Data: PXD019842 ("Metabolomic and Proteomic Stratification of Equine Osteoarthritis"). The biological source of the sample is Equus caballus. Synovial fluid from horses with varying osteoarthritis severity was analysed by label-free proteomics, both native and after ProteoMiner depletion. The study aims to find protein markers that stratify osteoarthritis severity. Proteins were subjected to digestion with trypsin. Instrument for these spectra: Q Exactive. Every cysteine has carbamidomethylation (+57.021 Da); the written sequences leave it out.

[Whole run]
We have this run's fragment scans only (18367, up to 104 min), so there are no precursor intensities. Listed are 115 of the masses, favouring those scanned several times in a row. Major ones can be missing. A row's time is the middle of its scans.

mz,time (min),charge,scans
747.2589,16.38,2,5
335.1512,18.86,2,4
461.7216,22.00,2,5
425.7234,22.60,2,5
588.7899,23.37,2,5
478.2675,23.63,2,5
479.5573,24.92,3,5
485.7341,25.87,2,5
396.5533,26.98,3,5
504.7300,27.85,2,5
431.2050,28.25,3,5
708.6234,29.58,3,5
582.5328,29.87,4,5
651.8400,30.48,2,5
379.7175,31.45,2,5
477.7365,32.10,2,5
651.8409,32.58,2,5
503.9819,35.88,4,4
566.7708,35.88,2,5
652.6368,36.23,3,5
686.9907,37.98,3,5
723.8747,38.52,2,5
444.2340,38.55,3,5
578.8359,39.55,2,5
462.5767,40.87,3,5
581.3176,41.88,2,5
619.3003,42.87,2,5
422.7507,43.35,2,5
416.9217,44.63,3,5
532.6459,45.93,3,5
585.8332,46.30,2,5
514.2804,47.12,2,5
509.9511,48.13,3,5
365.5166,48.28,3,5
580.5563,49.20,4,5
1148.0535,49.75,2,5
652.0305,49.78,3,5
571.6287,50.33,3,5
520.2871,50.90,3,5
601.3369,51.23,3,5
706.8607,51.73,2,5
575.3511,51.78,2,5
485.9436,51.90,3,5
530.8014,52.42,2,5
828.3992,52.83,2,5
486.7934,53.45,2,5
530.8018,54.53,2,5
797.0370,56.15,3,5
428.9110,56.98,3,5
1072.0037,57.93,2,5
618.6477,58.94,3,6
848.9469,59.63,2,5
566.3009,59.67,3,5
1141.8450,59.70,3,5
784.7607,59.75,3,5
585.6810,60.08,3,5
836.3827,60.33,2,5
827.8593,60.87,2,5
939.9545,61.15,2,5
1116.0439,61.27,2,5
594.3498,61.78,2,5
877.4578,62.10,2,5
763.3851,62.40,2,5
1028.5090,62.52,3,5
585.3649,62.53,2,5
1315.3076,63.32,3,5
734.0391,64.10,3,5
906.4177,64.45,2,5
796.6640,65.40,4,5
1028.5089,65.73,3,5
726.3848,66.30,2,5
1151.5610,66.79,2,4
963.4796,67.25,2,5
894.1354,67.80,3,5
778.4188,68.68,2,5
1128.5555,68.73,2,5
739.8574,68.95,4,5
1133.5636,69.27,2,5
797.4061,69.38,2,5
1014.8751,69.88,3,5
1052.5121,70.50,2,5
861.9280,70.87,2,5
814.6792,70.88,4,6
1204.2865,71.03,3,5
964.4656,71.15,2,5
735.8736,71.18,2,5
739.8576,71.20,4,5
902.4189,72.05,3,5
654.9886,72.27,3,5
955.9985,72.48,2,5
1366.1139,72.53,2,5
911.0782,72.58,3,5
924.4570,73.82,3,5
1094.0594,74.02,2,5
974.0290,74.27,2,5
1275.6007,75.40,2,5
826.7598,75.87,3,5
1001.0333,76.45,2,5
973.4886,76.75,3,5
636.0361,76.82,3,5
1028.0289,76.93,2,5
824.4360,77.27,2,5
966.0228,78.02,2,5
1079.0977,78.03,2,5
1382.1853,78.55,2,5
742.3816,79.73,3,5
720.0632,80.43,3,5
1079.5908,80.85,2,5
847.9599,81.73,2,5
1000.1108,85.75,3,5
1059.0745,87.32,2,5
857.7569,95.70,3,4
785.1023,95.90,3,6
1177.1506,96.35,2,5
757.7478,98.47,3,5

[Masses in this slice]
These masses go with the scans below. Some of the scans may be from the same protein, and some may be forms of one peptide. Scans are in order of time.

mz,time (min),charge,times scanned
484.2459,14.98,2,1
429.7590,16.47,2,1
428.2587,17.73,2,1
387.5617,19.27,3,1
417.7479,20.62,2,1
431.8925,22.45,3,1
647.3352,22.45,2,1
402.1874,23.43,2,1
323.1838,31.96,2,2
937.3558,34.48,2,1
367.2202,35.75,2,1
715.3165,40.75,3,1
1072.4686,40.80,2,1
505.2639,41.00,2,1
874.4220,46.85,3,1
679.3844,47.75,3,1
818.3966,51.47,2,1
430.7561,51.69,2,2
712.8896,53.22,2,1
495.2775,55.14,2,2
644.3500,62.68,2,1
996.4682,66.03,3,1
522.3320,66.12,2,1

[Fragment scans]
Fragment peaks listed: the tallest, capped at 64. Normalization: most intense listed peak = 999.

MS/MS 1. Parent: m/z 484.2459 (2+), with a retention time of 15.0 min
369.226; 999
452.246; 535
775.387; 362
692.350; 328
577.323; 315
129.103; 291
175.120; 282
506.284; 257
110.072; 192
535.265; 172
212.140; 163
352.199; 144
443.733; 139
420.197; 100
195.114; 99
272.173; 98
Best hit: KM(ox)DAHPPR (near certain, 99%)
From: Gelsolin (GSN, Q28372)
Fragment annotation: {"y3": 369.23, "precursor-CH4SO 2+": 452.25, "y7-CH4SO": 775.39, "y6": 692.35, "y5": 577.32, "y1": 175.12, "y4": 506.28, "Imm-H": 110.07, "b5-CH4SO": 535.27, "b2-CH4SO": 212.14, "y3-NH3": 352.20, "y7 2+": 420.20, "int(PP)": 195.11, "y2": 272.17}

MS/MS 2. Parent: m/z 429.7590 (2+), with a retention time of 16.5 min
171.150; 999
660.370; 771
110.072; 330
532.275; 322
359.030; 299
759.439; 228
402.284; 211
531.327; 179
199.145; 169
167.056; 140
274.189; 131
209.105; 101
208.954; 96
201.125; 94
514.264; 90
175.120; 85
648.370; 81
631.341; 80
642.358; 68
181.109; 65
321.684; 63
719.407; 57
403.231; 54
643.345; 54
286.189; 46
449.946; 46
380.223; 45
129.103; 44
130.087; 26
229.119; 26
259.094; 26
Best hit: VVEEVRK (likely, 80%)
From: 10-formyltetrahydrofolate dehydrogenase (ALDH1L1, H9H007), if the peptide is right
Fragment annotation: {"a2": 171.15, "y5": 660.37, "y6": 759.44, "y3": 402.28, "y4": 531.33, "b2": 199.15, "int(VE-CO)": 201.13, "int(EEVR)": 514.26, "y5-H2O": 642.36, "y5-H2O 2+": 321.68, "y5-NH3": 643.35, "y2-NH3": 286.19, "y6 2+": 380.22, "y1-H2O": 129.10, "y1-NH3": 130.09, "int(VE)": 229.12, "int(EE)": 259.09}

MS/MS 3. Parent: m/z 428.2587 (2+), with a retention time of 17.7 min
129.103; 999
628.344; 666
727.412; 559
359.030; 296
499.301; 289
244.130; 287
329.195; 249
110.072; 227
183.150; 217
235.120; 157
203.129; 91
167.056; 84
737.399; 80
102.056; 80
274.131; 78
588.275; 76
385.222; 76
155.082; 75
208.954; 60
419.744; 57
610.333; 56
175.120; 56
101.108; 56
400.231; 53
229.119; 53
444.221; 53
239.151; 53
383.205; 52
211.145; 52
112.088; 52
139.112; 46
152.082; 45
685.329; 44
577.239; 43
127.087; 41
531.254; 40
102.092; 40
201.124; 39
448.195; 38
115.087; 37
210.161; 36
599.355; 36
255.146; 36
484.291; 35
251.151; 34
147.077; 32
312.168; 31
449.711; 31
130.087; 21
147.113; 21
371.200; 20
Best hit: KVEVRPQ (near certain, 99%)
From: Ig mu chain C region (IGHM, A0A3Q2H908)
Fragment annotation: {"y5": 628.34, "y6": 727.41, "y4": 499.30, "y2": 244.13, "Imm-E": 102.06, "int(EVR)": 385.22, "precursor-NH3 2+": 419.74, "y5-H2O": 610.33, "a1": 101.11, "y3": 400.23, "y3-NH3": 383.21, "b2-NH3": 211.15, "Imm-R-NH3": 112.09, "b2-H2O": 210.16, "int(VEVR)": 484.29, "y1": 147.08}

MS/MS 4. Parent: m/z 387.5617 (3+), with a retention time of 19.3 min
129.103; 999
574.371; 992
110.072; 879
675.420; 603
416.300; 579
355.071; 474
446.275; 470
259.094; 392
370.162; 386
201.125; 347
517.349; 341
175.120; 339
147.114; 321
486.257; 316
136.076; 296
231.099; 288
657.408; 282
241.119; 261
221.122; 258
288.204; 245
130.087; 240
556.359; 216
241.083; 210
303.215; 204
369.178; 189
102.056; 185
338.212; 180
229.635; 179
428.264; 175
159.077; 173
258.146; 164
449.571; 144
Best hit: KEEVTGTLRK (near certain, 99%)
From: Talin 1 (TLN1, A0A9L0T6A2)
Fragment annotation: {"y1-H2O": 129.10, "y5": 574.37, "y6": 675.42, "y3": 416.30, "int(EE)": 259.09, "b3-NH3": 370.16, "int(VT)": 201.13, "y4": 517.35, "y1": 147.11, "b4": 486.26, "int(EE-CO)": 231.10, "y6-H2O": 657.41, "b2-NH3": 241.12, "y1-NH3": 130.09, "y5-H2O": 556.36, "int(EE-H2O)": 241.08, "y2": 303.22, "b3-H2O": 369.18, "Imm-E": 102.06, "y6 2+": 338.21, "int(GTLR)": 428.26, "int(TG)": 159.08, "b2": 258.15}

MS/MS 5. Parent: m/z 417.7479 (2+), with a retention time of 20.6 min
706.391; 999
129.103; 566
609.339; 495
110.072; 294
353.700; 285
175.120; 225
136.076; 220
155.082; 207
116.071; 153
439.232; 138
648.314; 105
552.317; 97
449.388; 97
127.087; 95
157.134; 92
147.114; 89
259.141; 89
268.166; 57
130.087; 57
Best hit: KPGIYTR (near certain, 99%)
From: Complement factor D (A0A3Q2LBP6)
Fragment annotation: {"y6": 706.39, "y5": 609.34, "y6 2+": 353.70, "y1": 175.12, "Imm-Y": 136.08, "int(PG)": 155.08, "y3": 439.23, "y4": 552.32, "int(PG-CO)": 127.09, "y2-NH3": 259.14, "int(PGI)": 268.17}

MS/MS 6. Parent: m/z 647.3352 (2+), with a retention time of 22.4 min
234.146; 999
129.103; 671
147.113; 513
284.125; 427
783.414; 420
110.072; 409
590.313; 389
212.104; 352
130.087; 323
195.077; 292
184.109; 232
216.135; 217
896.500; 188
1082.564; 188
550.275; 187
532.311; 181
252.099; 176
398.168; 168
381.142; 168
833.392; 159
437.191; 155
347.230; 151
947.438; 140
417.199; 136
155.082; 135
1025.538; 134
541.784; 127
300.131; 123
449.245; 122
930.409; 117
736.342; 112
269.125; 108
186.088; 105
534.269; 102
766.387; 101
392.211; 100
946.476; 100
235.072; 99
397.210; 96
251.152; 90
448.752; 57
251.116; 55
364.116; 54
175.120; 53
Best hit: NPGELHNGQISK (near certain, 99%)
From: Complement component 4 binding protein alpha (C4BPA, A0A3Q2HVB6)
Fragment annotation: {"y2": 234.15, "y1-H2O": 129.10, "y1": 147.11, "int(PGE)": 284.13, "y7": 783.41, "Imm-H": 110.07, "y11 2+": 590.31, "b2": 212.10, "y1-NH3": 130.09, "b2-NH3": 195.08, "a2": 184.11, "y2-H2O": 216.14, "y8": 896.50, "y10": 1082.56, "y5": 532.31, "b3-NH3": 252.10, "b4": 398.17, "b4-NH3": 381.14, "int(HNGQ)": 437.19, "y3": 347.23, "b9": 947.44, "int(PG)": 155.08, "y9": 1025.54, "y10 2+": 541.78, "int(NGQ)": 300.13, "b9-NH3": 930.41, "b3": 269.13, "int(GQ)": 186.09, "int(PGELH)": 534.27, "y7-NH3": 766.39, "y7 2+": 392.21, "int(PGEL)": 397.21, "int(LH)": 251.15, "y8 2+": 448.75, "b3-H2O": 251.12}

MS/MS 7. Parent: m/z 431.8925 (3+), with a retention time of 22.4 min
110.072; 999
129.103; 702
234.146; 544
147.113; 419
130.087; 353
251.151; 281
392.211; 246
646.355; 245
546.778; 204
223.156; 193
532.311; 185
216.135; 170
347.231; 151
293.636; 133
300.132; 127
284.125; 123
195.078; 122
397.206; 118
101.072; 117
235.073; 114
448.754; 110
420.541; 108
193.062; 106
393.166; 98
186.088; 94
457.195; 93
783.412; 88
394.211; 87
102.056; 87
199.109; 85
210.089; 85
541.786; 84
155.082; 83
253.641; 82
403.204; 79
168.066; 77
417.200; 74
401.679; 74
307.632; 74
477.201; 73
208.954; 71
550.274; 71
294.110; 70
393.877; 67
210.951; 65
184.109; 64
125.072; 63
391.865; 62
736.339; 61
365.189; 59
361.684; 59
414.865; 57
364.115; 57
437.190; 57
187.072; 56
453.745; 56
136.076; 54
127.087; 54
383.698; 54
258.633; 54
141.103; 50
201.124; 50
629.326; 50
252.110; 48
Same neutral mass as scan 6, in a different charge state and at about the same time. The peaks in common include that scan's y1, y2, y3, y5, y7, y7 2+, y8 2+ and y10 2+.
Best hit: NPGELHNGQISK (near certain, 99%)
From: Complement component 4 binding protein alpha (C4BPA, A0A3Q2HVB6)
Fragment annotation: {"Imm-H": 110.07, "y1-H2O": 129.10, "y2": 234.15, "y1": 147.11, "y1-NH3": 130.09, "int(LH)": 251.15, "y7 2+": 392.21, "y6": 646.36, "int(LH-CO)": 223.16, "y5": 532.31, "y2-H2O": 216.14, "y3": 347.23, "int(NGQ)": 300.13, "int(PGE)": 284.13, "b2-NH3": 195.08, "Imm-Q": 101.07, "y8 2+": 448.75, "int(GQ)": 186.09, "y7": 783.41, "y11 3+ iso1": 394.21, "Imm-E": 102.06, "y10 2+": 541.79, "int(PG)": 155.08, "b8-NH3 2+": 401.68, "y11 3+": 393.88, "a2": 184.11, "int(HNGQ)": 437.19, "int(GE)": 187.07, "int(PG-CO)": 127.09, "y7-NH3 2+": 383.70, "int(IS)": 201.12, "y6-NH3": 629.33, "int(HN)": 252.11}

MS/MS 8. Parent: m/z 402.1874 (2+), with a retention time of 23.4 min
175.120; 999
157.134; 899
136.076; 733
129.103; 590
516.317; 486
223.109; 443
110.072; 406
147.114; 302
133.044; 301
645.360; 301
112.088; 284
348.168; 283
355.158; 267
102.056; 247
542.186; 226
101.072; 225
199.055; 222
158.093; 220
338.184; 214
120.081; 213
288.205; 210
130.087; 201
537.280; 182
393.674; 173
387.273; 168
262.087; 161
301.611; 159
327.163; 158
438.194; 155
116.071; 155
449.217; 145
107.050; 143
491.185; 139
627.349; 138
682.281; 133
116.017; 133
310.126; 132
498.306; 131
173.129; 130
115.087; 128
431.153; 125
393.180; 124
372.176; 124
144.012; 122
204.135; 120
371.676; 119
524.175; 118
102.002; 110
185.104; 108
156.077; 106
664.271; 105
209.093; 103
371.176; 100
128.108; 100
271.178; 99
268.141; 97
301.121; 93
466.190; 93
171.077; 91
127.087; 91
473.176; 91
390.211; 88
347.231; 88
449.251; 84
Best hit: no confident match

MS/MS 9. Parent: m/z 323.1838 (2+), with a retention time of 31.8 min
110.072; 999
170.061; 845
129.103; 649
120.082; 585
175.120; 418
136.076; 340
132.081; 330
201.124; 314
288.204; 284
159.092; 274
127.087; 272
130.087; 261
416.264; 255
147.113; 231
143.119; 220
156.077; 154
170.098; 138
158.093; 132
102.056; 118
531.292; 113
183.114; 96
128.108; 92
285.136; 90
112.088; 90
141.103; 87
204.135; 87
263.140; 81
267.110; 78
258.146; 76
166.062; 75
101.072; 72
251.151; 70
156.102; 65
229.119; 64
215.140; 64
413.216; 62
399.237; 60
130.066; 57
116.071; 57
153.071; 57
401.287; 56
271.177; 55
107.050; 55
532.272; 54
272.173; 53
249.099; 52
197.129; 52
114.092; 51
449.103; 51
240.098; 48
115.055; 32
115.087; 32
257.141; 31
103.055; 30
Best hit: LSGPSGK (likely, 70%)
From: AHNAK nucleoprotein (AHNAK, A0A3Q2HJF2), if the peptide is right
Fragment annotation: {"y1-H2O": 129.10, "b2": 201.12, "y1-NH3": 130.09, "y1": 147.11, "b2-H2O": 183.11, "y2": 204.14, "b3": 258.15, "y6": 532.27}

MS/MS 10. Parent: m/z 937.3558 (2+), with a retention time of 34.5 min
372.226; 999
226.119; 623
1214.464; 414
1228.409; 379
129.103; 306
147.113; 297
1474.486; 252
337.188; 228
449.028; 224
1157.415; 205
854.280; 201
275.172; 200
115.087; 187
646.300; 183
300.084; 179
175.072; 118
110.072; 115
Best hit: DSDGDGIGDVCDNCPQK, carrying a sodium ion in place of a proton (+21.982 Da) at an undetermined site (toss-up, 40%)
From: Cartilage oligomeric matrix protein (COMP, F6U3D3), if the peptide is right
Fragment annotation: {"y3": 372.23, "int(PQ)": 226.12, "y10": 1214.46, "b12": 1228.41, "y1-H2O": 129.10, "y1": 147.11, "b9": 854.28, "y2": 275.17, "y5": 646.30, "b3-H2O": 300.08, "a2": 175.07}

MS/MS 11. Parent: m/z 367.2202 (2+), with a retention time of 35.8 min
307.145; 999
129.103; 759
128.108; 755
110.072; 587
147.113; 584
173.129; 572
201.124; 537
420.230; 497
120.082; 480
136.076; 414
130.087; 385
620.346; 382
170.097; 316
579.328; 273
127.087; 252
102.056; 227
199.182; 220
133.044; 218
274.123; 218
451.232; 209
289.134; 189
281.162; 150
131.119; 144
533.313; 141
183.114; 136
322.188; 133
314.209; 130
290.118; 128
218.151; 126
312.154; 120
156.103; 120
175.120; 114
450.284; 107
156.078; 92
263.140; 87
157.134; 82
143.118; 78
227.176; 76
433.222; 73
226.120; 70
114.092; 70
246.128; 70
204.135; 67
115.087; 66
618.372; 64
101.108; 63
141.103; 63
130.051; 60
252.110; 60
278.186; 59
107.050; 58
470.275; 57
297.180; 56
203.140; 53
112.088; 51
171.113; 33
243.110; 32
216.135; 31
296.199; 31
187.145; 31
Best hit: ISLAMAK (near certain, 98%)
From: Na(+)/H(+) exchange regulatory cofactor NHE-RF (NHERF1, F7C1X7)
Fragment annotation: {"y1-H2O": 129.10, "y1": 147.11, "a2": 173.13, "b2": 201.12, "y4": 420.23, "y1-NH3": 130.09, "y6": 620.35, "int(AMA)": 274.12, "y5": 533.31, "b2-H2O": 183.11, "b3": 314.21, "y2": 218.15, "Imm-K": 101.11, "b3-H2O": 296.20}

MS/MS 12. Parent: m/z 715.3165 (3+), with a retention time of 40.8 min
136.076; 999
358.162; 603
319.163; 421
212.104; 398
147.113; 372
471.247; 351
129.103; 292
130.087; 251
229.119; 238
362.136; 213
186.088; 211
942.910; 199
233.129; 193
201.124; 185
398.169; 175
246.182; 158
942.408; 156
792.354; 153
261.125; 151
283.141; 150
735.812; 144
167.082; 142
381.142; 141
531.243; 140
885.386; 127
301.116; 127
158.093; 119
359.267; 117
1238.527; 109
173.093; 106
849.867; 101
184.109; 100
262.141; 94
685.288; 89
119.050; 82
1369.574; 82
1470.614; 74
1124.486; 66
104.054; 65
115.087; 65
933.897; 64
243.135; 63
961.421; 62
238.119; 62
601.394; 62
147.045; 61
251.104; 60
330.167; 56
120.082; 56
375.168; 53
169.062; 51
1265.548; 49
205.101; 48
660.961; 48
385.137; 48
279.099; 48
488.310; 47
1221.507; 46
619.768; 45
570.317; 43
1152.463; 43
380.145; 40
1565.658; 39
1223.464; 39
Best hit: YPNADLTMNYCRNPDGDK (near certain, 99%)
From: Plasminogen (PLG, A0A9L0SQ87)
Fragment annotation: {"Imm-Y": 136.08, "y3": 319.16, "int(PN)": 212.10, "y1": 147.11, "y1-H2O": 129.10, "y1-NH3": 130.09, "int(DL)": 229.12, "int(NA)": 186.09, "y16 2+ iso1": 942.91, "a2": 233.13, "int(DL-CO)": 201.12, "int(PNAD)": 398.17, "y16 2+": 942.41, "y13 2+": 792.35, "b2": 261.13, "int(PNA)": 283.14, "y12 2+": 735.81, "y5": 531.24, "y15 2+": 885.39, "int(NAD)": 301.12, "int(NA-CO)": 158.09, "y10": 1238.53, "y14 2+": 849.87, "int(PN-CO)": 184.11, "y2": 262.14, "y11 2+": 685.29, "y11": 1369.57, "y12": 1470.61, "y9": 1124.49, "Imm-M": 104.05, "y16-NH3 2+": 933.90, "y8": 961.42, "int(DLT)": 330.17, "b3": 375.17, "y17 3+": 660.96, "int(PDGD)": 385.14, "y10-NH3": 1221.51, "y10 2+": 619.77}

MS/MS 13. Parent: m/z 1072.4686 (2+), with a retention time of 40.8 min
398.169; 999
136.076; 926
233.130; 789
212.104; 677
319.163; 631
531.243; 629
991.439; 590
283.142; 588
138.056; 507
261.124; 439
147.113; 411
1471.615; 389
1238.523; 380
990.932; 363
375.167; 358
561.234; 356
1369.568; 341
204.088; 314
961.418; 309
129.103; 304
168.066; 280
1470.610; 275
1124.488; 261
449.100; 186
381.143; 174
Same neutral mass as scan 12, in a different charge state and at about the same time. Shared peaks include scan 12's y1, y3, y5, y8, y9, y10, y11 and y12.
Best hit: YPNADLTMNYCRNPDGDK (near certain, 99%)
From: Plasminogen (PLG, A0A9L0SQ87)
Fragment annotation: {"int(PNAD)": 398.17, "Imm-Y": 136.08, "a2": 233.13, "int(PN)": 212.10, "y3": 319.16, "y5": 531.24, "y17 2+ iso1": 991.44, "int(PNA)": 283.14, "b2": 261.12, "y1": 147.11, "y12 iso1": 1471.62, "y10": 1238.52, "y17 2+": 990.93, "b3": 375.17, "b5": 561.23, "y11": 1369.57, "y8": 961.42, "y1-H2O": 129.10, "y12": 1470.61, "y9": 1124.49}

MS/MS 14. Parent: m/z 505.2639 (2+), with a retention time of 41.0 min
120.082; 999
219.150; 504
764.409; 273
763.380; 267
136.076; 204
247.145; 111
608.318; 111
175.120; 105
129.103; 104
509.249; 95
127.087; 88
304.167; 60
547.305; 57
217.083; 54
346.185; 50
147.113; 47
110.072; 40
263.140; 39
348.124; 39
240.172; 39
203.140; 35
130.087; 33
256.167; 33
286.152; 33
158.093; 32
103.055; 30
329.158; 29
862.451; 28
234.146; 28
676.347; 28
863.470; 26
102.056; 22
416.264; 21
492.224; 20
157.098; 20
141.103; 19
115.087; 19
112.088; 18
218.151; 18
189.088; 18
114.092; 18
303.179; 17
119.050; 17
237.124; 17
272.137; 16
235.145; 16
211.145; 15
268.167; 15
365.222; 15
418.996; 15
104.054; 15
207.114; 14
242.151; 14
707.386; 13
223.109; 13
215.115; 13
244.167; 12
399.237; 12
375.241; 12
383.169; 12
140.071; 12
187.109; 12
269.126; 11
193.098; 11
Best hit: FVSEMLQR (near certain, 99%)
From: Guanine deaminase (GDA, A0A9L0RZV4)
Fragment annotation: {"Imm-F": 120.08, "a2": 219.15, "y6": 763.38, "b2": 247.15, "y1": 175.12, "y4": 547.31, "int(SE)": 217.08, "int(SEM)": 348.12, "y2-NH3": 286.15, "y1-NH3": 158.09, "y7": 862.45, "y5": 676.35, "Imm-E": 102.06, "y3": 416.26, "Imm-R-NH3": 112.09, "int(SE-CO)": 189.09, "y2": 303.18, "Imm-M": 104.05, "int(LQ)": 242.15, "y3-NH3": 399.24, "int(VS)": 187.11}

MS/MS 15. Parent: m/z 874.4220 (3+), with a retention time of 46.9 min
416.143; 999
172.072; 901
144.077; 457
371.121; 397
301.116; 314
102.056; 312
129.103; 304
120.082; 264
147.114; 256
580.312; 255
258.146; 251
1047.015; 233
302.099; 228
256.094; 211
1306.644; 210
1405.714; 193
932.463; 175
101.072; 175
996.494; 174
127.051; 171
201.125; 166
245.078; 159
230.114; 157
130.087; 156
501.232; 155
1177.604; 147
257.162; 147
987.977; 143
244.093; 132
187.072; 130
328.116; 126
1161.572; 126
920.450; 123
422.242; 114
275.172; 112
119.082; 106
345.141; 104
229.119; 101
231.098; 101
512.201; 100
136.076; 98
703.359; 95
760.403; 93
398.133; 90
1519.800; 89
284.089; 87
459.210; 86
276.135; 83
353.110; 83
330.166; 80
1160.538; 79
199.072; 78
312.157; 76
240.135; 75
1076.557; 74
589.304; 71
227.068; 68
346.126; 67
Best hit: DGEDLPQDTELVETRPAGDGTFQK picked at isotope +3 (near certain, 98%)
From: a variant or close relative of Ig-like domain-containing protein (A0A3Q2HJE2)
Fragment annotation: {"int(AGDG)": 301.12, "Imm-E": 102.06, "y1-H2O": 129.10, "Imm-F": 120.08, "y1": 147.11, "y5": 580.31, "y2-NH3": 258.15, "b3": 302.10, "y12": 1306.64, "y13": 1405.71, "y17 2+": 932.46, "Imm-Q": 101.07, "y18 2+": 996.49, "y1-NH3": 130.09, "y11": 1177.60, "y2-H2O": 257.16, "y18-NH3 2+": 987.98, "int(AGD)": 244.09, "int(DTE-H2O)": 328.12, "y9": 920.45, "y3": 422.24, "y2": 275.17, "int(QDT)": 345.14, "b5-H2O": 512.20, "y13 2+": 703.36, "b3-H2O": 284.09, "int(DTEL)": 459.21, "int(VET)": 330.17, "int(VET-H2O)": 312.16, "y10": 1076.56, "y11 2+": 589.30, "int(DTE)": 346.13}

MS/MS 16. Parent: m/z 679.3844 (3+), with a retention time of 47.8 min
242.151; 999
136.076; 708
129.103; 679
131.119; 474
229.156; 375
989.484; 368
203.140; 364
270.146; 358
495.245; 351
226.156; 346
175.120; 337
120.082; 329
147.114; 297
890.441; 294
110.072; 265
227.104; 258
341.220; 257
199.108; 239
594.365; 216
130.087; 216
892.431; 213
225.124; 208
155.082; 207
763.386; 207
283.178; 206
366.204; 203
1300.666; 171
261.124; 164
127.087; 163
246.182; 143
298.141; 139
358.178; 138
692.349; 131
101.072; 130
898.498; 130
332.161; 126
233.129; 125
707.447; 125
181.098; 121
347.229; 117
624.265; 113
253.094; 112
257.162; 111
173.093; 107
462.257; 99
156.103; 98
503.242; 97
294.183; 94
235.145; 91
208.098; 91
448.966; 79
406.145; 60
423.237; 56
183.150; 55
Best hit: LQVLGPKPTLPEATEDTVK (near certain, 99%)
From: Gelsolin (GSN, Q28372)
Fragment annotation: {"b2": 242.15, "y1-H2O": 129.10, "y2-NH3": 229.16, "y9": 989.48, "y9 2+": 495.25, "y1": 147.11, "b3": 341.22, "y1-NH3": 130.09, "y8": 892.43, "b2-NH3": 225.12, "y7": 763.39, "int(GPK)": 283.18, "y12": 1300.67, "y2": 246.18, "int(PEA)": 298.14, "y6": 692.35, "Imm-Q": 101.07, "y3": 347.23, "y4": 462.26}

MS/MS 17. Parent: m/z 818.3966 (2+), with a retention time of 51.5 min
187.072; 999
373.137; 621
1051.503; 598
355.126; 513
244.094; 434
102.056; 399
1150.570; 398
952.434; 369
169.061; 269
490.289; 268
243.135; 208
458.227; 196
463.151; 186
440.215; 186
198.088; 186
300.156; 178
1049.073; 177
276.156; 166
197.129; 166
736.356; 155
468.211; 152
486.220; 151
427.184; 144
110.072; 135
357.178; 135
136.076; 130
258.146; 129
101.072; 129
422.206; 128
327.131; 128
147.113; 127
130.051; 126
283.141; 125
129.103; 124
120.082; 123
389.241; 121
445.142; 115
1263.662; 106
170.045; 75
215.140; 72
Best hit: EGGEIVVTDMDTIEK (near certain, 99%)
From: Ubiquitin-like modifier-activating enzyme 1 (UBA1, A0A9L0SGW6)
Fragment annotation: {"b2": 187.07, "b4": 373.14, "y9": 1051.50, "b4-H2O": 355.13, "b3": 244.09, "a1": 102.06, "y10": 1150.57, "y8": 952.43, "b2-H2O": 169.06, "y4": 490.29, "int(EI)": 243.14, "a5": 458.23, "int(TDMD)": 463.15, "int(GEI)": 300.16, "y2": 276.16, "int(TI-H2O)": 197.13, "y6": 736.36, "b5-H2O": 468.21, "b5": 486.22, "int(GGEI)": 357.18, "y2-H2O": 258.15, "y1": 147.11, "y1-H2O": 129.10, "y3": 389.24, "y11": 1263.66, "int(TI)": 215.14}

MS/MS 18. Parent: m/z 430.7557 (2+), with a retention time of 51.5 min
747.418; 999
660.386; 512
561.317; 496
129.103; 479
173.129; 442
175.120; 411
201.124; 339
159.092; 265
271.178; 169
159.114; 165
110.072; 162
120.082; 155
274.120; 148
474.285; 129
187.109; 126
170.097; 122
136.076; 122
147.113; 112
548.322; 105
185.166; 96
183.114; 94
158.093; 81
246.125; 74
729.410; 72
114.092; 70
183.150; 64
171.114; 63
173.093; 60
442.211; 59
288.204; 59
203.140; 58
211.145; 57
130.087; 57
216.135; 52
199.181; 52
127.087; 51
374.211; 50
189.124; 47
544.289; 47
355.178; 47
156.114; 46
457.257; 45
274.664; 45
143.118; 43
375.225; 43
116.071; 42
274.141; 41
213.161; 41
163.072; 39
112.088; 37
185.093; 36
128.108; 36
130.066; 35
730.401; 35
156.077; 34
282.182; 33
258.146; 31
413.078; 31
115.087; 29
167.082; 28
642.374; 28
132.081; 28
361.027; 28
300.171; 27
Best hit: ISVSWLR (near certain, 99%)
From: Ig mu chain C region (IGHM, A0A3Q2H908)
Fragment annotation: {"y6": 747.42, "y5": 660.39, "y4": 561.32, "a2": 173.13, "y1": 175.12, "b2": 201.12, "Imm-W": 159.09, "y2-NH3": 271.18, "int(SV-CO)": 159.11, "int(SW)": 274.12, "y3": 474.29, "int(SV)": 187.11, "b2-H2O": 183.11, "y1-NH3": 158.09, "int(SW-CO)": 246.13, "y6-H2O": 729.41, "y2": 288.20, "y6 2+": 374.21, "y4-NH3": 544.29, "y3-NH3": 457.26, "int(SVS)": 274.14, "Imm-R-NH3": 112.09, "b3-H2O": 282.18, "y5-H2O": 642.37, "int(WL)": 300.17}

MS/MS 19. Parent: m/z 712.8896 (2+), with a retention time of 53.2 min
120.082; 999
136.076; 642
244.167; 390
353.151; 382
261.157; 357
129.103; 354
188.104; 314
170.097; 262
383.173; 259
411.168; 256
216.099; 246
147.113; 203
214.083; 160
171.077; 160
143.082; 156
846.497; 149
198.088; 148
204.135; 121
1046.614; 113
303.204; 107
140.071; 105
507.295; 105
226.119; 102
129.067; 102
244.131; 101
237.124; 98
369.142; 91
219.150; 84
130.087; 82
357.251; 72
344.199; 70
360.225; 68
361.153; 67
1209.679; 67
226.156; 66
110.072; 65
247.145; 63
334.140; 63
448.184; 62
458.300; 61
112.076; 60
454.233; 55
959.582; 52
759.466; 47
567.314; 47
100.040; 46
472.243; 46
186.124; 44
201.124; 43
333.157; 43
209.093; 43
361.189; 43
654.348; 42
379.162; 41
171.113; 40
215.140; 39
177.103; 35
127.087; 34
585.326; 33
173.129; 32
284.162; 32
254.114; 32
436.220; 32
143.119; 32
Best hit: NTYSLSSTLTLPK (near certain, 99%)
From: Ig-like domain-containing protein (A0A3Q2LJM7)
Fragment annotation: {"Imm-Y": 136.08, "y2": 244.17, "y1-H2O": 129.10, "a2": 188.10, "b2": 216.10, "y1": 147.11, "y8": 846.50, "b2-H2O": 198.09, "y10": 1046.61, "y1-NH3": 130.09, "y3": 357.25, "b3-H2O": 361.15, "y11": 1209.68, "y2-H2O": 226.16, "b4-H2O": 448.18, "y4": 458.30, "y9": 959.58, "y7": 759.47, "b3": 379.16}

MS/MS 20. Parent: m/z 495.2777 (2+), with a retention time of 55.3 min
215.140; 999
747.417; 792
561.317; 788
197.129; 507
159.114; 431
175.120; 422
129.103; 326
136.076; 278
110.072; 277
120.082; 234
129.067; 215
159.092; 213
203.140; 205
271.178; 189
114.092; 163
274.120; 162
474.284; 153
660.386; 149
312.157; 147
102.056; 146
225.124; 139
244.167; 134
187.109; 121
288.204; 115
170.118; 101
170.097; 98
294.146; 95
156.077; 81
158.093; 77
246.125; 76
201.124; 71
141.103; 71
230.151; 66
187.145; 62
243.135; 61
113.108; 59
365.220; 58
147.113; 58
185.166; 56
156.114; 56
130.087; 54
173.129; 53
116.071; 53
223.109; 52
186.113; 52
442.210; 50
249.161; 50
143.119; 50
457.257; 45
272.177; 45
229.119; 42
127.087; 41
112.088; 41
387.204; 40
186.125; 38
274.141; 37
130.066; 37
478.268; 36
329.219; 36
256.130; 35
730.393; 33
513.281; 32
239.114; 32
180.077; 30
Relative to scan 18, the neutral mass is about 129.04 Da heavier. Shared peaks include scan 18's y1, y2, y3, y4, y5 and y6.
Best hit: EISVSWLR (near certain, 99%)
From: Ig mu chain C region (IGHM, A0A3Q2H908)
Fragment annotation: {"a2": 215.14, "y6": 747.42, "y4": 561.32, "int(SV-CO)": 159.11, "y1": 175.12, "Imm-W": 159.09, "y2-NH3": 271.18, "int(SW)": 274.12, "y3": 474.28, "y5": 660.39, "b3-H2O": 312.16, "a1": 102.06, "b2-H2O": 225.12, "int(SV)": 187.11, "y2": 288.20, "y1-NH3": 158.09, "int(SW-CO)": 246.13, "int(IS)": 201.12, "b2": 243.14, "int(IS-CO)": 173.13, "y3-NH3": 457.26, "Imm-R-NH3": 112.09, "int(SWL)": 387.20, "int(SVS)": 274.14, "int(SVS-H2O)": 256.13, "y6-NH3": 730.39}

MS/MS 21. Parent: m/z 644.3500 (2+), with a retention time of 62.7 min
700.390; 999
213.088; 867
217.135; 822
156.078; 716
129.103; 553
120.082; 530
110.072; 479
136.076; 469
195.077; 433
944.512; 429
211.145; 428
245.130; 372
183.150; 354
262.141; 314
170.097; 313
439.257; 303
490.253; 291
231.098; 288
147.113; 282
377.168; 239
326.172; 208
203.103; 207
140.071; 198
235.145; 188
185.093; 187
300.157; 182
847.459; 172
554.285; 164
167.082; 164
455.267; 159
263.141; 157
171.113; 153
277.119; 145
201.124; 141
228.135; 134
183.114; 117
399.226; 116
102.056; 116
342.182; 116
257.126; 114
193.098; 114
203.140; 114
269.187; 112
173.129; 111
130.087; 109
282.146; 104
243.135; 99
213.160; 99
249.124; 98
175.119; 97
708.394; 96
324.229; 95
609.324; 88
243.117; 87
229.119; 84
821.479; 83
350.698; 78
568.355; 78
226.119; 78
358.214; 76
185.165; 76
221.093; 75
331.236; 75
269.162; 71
Best hit: ETLPFPIIDDK (near certain, 99%)
From: Peroxiredoxin-6 (PRDX6, F7AXI9)
Fragment annotation: {"y6": 700.39, "b2-H2O": 213.09, "y1-H2O": 129.10, "Imm-F": 120.08, "y8": 944.51, "y2": 262.14, "int(PIID)": 439.26, "y4": 490.25, "b2": 231.10, "y1": 147.11, "y3": 377.17, "b3-H2O": 326.17, "a2": 203.10, "y7": 847.46, "int(PIIDD)": 554.29, "int(LPFP)": 455.27, "a1": 102.06, "y6-NH3 2+": 342.18, "y1-NH3": 130.09, "int(PII)": 324.23, "y6 2+": 350.70, "int(PFPII)": 568.36, "int(LPF)": 358.21}

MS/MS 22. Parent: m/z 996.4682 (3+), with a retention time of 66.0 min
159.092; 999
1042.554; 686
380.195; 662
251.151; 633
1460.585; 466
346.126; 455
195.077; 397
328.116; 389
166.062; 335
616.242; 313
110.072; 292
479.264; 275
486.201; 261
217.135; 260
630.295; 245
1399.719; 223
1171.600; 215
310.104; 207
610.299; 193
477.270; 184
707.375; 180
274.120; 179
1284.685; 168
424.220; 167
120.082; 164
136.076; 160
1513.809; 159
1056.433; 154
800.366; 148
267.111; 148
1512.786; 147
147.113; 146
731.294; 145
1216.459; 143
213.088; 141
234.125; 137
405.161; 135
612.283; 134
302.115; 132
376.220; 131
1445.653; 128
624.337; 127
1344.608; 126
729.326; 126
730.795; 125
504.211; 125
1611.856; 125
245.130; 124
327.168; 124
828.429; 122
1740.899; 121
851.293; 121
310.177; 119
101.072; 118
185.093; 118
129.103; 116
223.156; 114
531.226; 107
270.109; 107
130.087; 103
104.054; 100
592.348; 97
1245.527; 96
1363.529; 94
Best hit: MGPSSAVPGDSMQLAITSGNEEGFFTTQK (very likely, 90%)
From: Fibulin-1 (FBLN1, A0A5F5PHD4)
Fragment annotation: {"b7": 630.30, "y4": 477.27, "Imm-F": 120.08, "y1": 147.11, "b7-H2O": 612.28, "y3": 376.22, "y13": 1445.65, "y5": 624.34, "y12": 1344.61, "y7": 828.43, "Imm-Q": 101.07, "y1-H2O": 129.10, "b6": 531.23, "y1-NH3": 130.09, "Imm-M": 104.05, "b13": 1245.53}
Apparently also in the isolation window: IHEVLDLEPLGPVCPFR (2+), giving b2 251.15, b3 380.20, b4 479.26, b5 592.35, b6 707.38, y9 1042.55, y10 1171.60, y11 1284.69, y12 1399.72, y13 1512.79, y14 1611.86, y15 1740.90

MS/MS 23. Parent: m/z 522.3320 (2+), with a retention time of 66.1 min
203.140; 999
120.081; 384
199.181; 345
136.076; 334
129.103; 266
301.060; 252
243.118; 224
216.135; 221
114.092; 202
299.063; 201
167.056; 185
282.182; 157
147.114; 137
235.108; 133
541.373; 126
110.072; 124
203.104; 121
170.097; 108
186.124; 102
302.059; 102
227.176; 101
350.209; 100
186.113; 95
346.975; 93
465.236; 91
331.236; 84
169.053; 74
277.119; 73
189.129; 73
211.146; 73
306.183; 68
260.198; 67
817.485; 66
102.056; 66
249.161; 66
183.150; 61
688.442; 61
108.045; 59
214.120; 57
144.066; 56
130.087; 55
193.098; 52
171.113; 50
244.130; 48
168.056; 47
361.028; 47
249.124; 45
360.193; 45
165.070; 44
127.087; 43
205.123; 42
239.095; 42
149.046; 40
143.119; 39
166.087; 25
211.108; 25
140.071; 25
Best hit: LLEFPLALK (near certain, 99%)
From: Stress-induced-phosphoprotein 1 (STIP1, F7E1X2)
Fragment annotation: {"Imm-F": 120.08, "a2": 199.18, "y1-H2O": 129.10, "int(PLA)": 282.18, "y1": 147.11, "y5": 541.37, "b2": 227.18, "y3": 331.24, "y2": 260.20, "y7": 817.49, "Imm-E": 102.06, "y6": 688.44, "y1-NH3": 130.09}

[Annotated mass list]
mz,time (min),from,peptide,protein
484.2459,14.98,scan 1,KM(ox)DAHPPR,GSN
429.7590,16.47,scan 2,VVEEVRK (uncertain),"ALDH1L1, if the peptide is right"
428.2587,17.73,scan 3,KVEVRPQ,IGHM
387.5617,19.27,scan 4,KEEVTGTLRK,TLN1
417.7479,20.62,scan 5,KPGIYTR,Complement factor D (A0A3Q2LBP6)
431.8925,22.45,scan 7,NPGELHNGQISK,C4BPA
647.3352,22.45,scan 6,NPGELHNGQISK,C4BPA
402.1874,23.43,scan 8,no label,-
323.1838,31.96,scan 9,LSGPSGK (uncertain),"AHNAK, if the peptide is right"
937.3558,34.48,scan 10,DSDGDGIGDVCDNCPQK with a sodium ion in place of a proton (+21.982 Da) (unlocalised) (only a guess),"COMP, if the peptide is right"
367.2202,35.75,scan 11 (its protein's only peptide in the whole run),ISLAMAK,NHERF1 (rests on one peptide)
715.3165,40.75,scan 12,YPNADLTMNYCRNPDGDK,PLG
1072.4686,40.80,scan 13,YPNADLTMNYCRNPDGDK,PLG
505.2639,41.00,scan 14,FVSEMLQR,GDA
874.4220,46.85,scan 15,DGEDLPQDTELVETRPAGDGTFQK picked at isotope +3,a variant or close relative of Ig-like domain-containing protein (A0A3Q2HJE2)
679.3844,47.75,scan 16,LQVLGPKPTLPEATEDTVK,GSN
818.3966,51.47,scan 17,EGGEIVVTDMDTIEK,UBA1
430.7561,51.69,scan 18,ISVSWLR,IGHM
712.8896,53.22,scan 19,NTYSLSSTLTLPK,Ig-like domain-containing protein (A0A3Q2LJM7)
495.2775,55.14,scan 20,EISVSWLR,IGHM
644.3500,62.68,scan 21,ETLPFPIIDDK,PRDX6
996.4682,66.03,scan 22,MGPSSAVPGDSMQLAITSGNEEGFFTTQK,FBLN1
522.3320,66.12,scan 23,LLEFPLALK,STIP1

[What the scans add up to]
- Scans 1 and 16: 2 peptides of Gelsolin (GSN, Q28372). These scans cover residues 220-238 and 610-617 of its 731 residues.
- Scans 3, 18 and 20: 3 peptides of Ig mu chain C region (IGHM, A0A3Q2H908). These scans cover residues 223-229 and 270-277 of its 601 residues.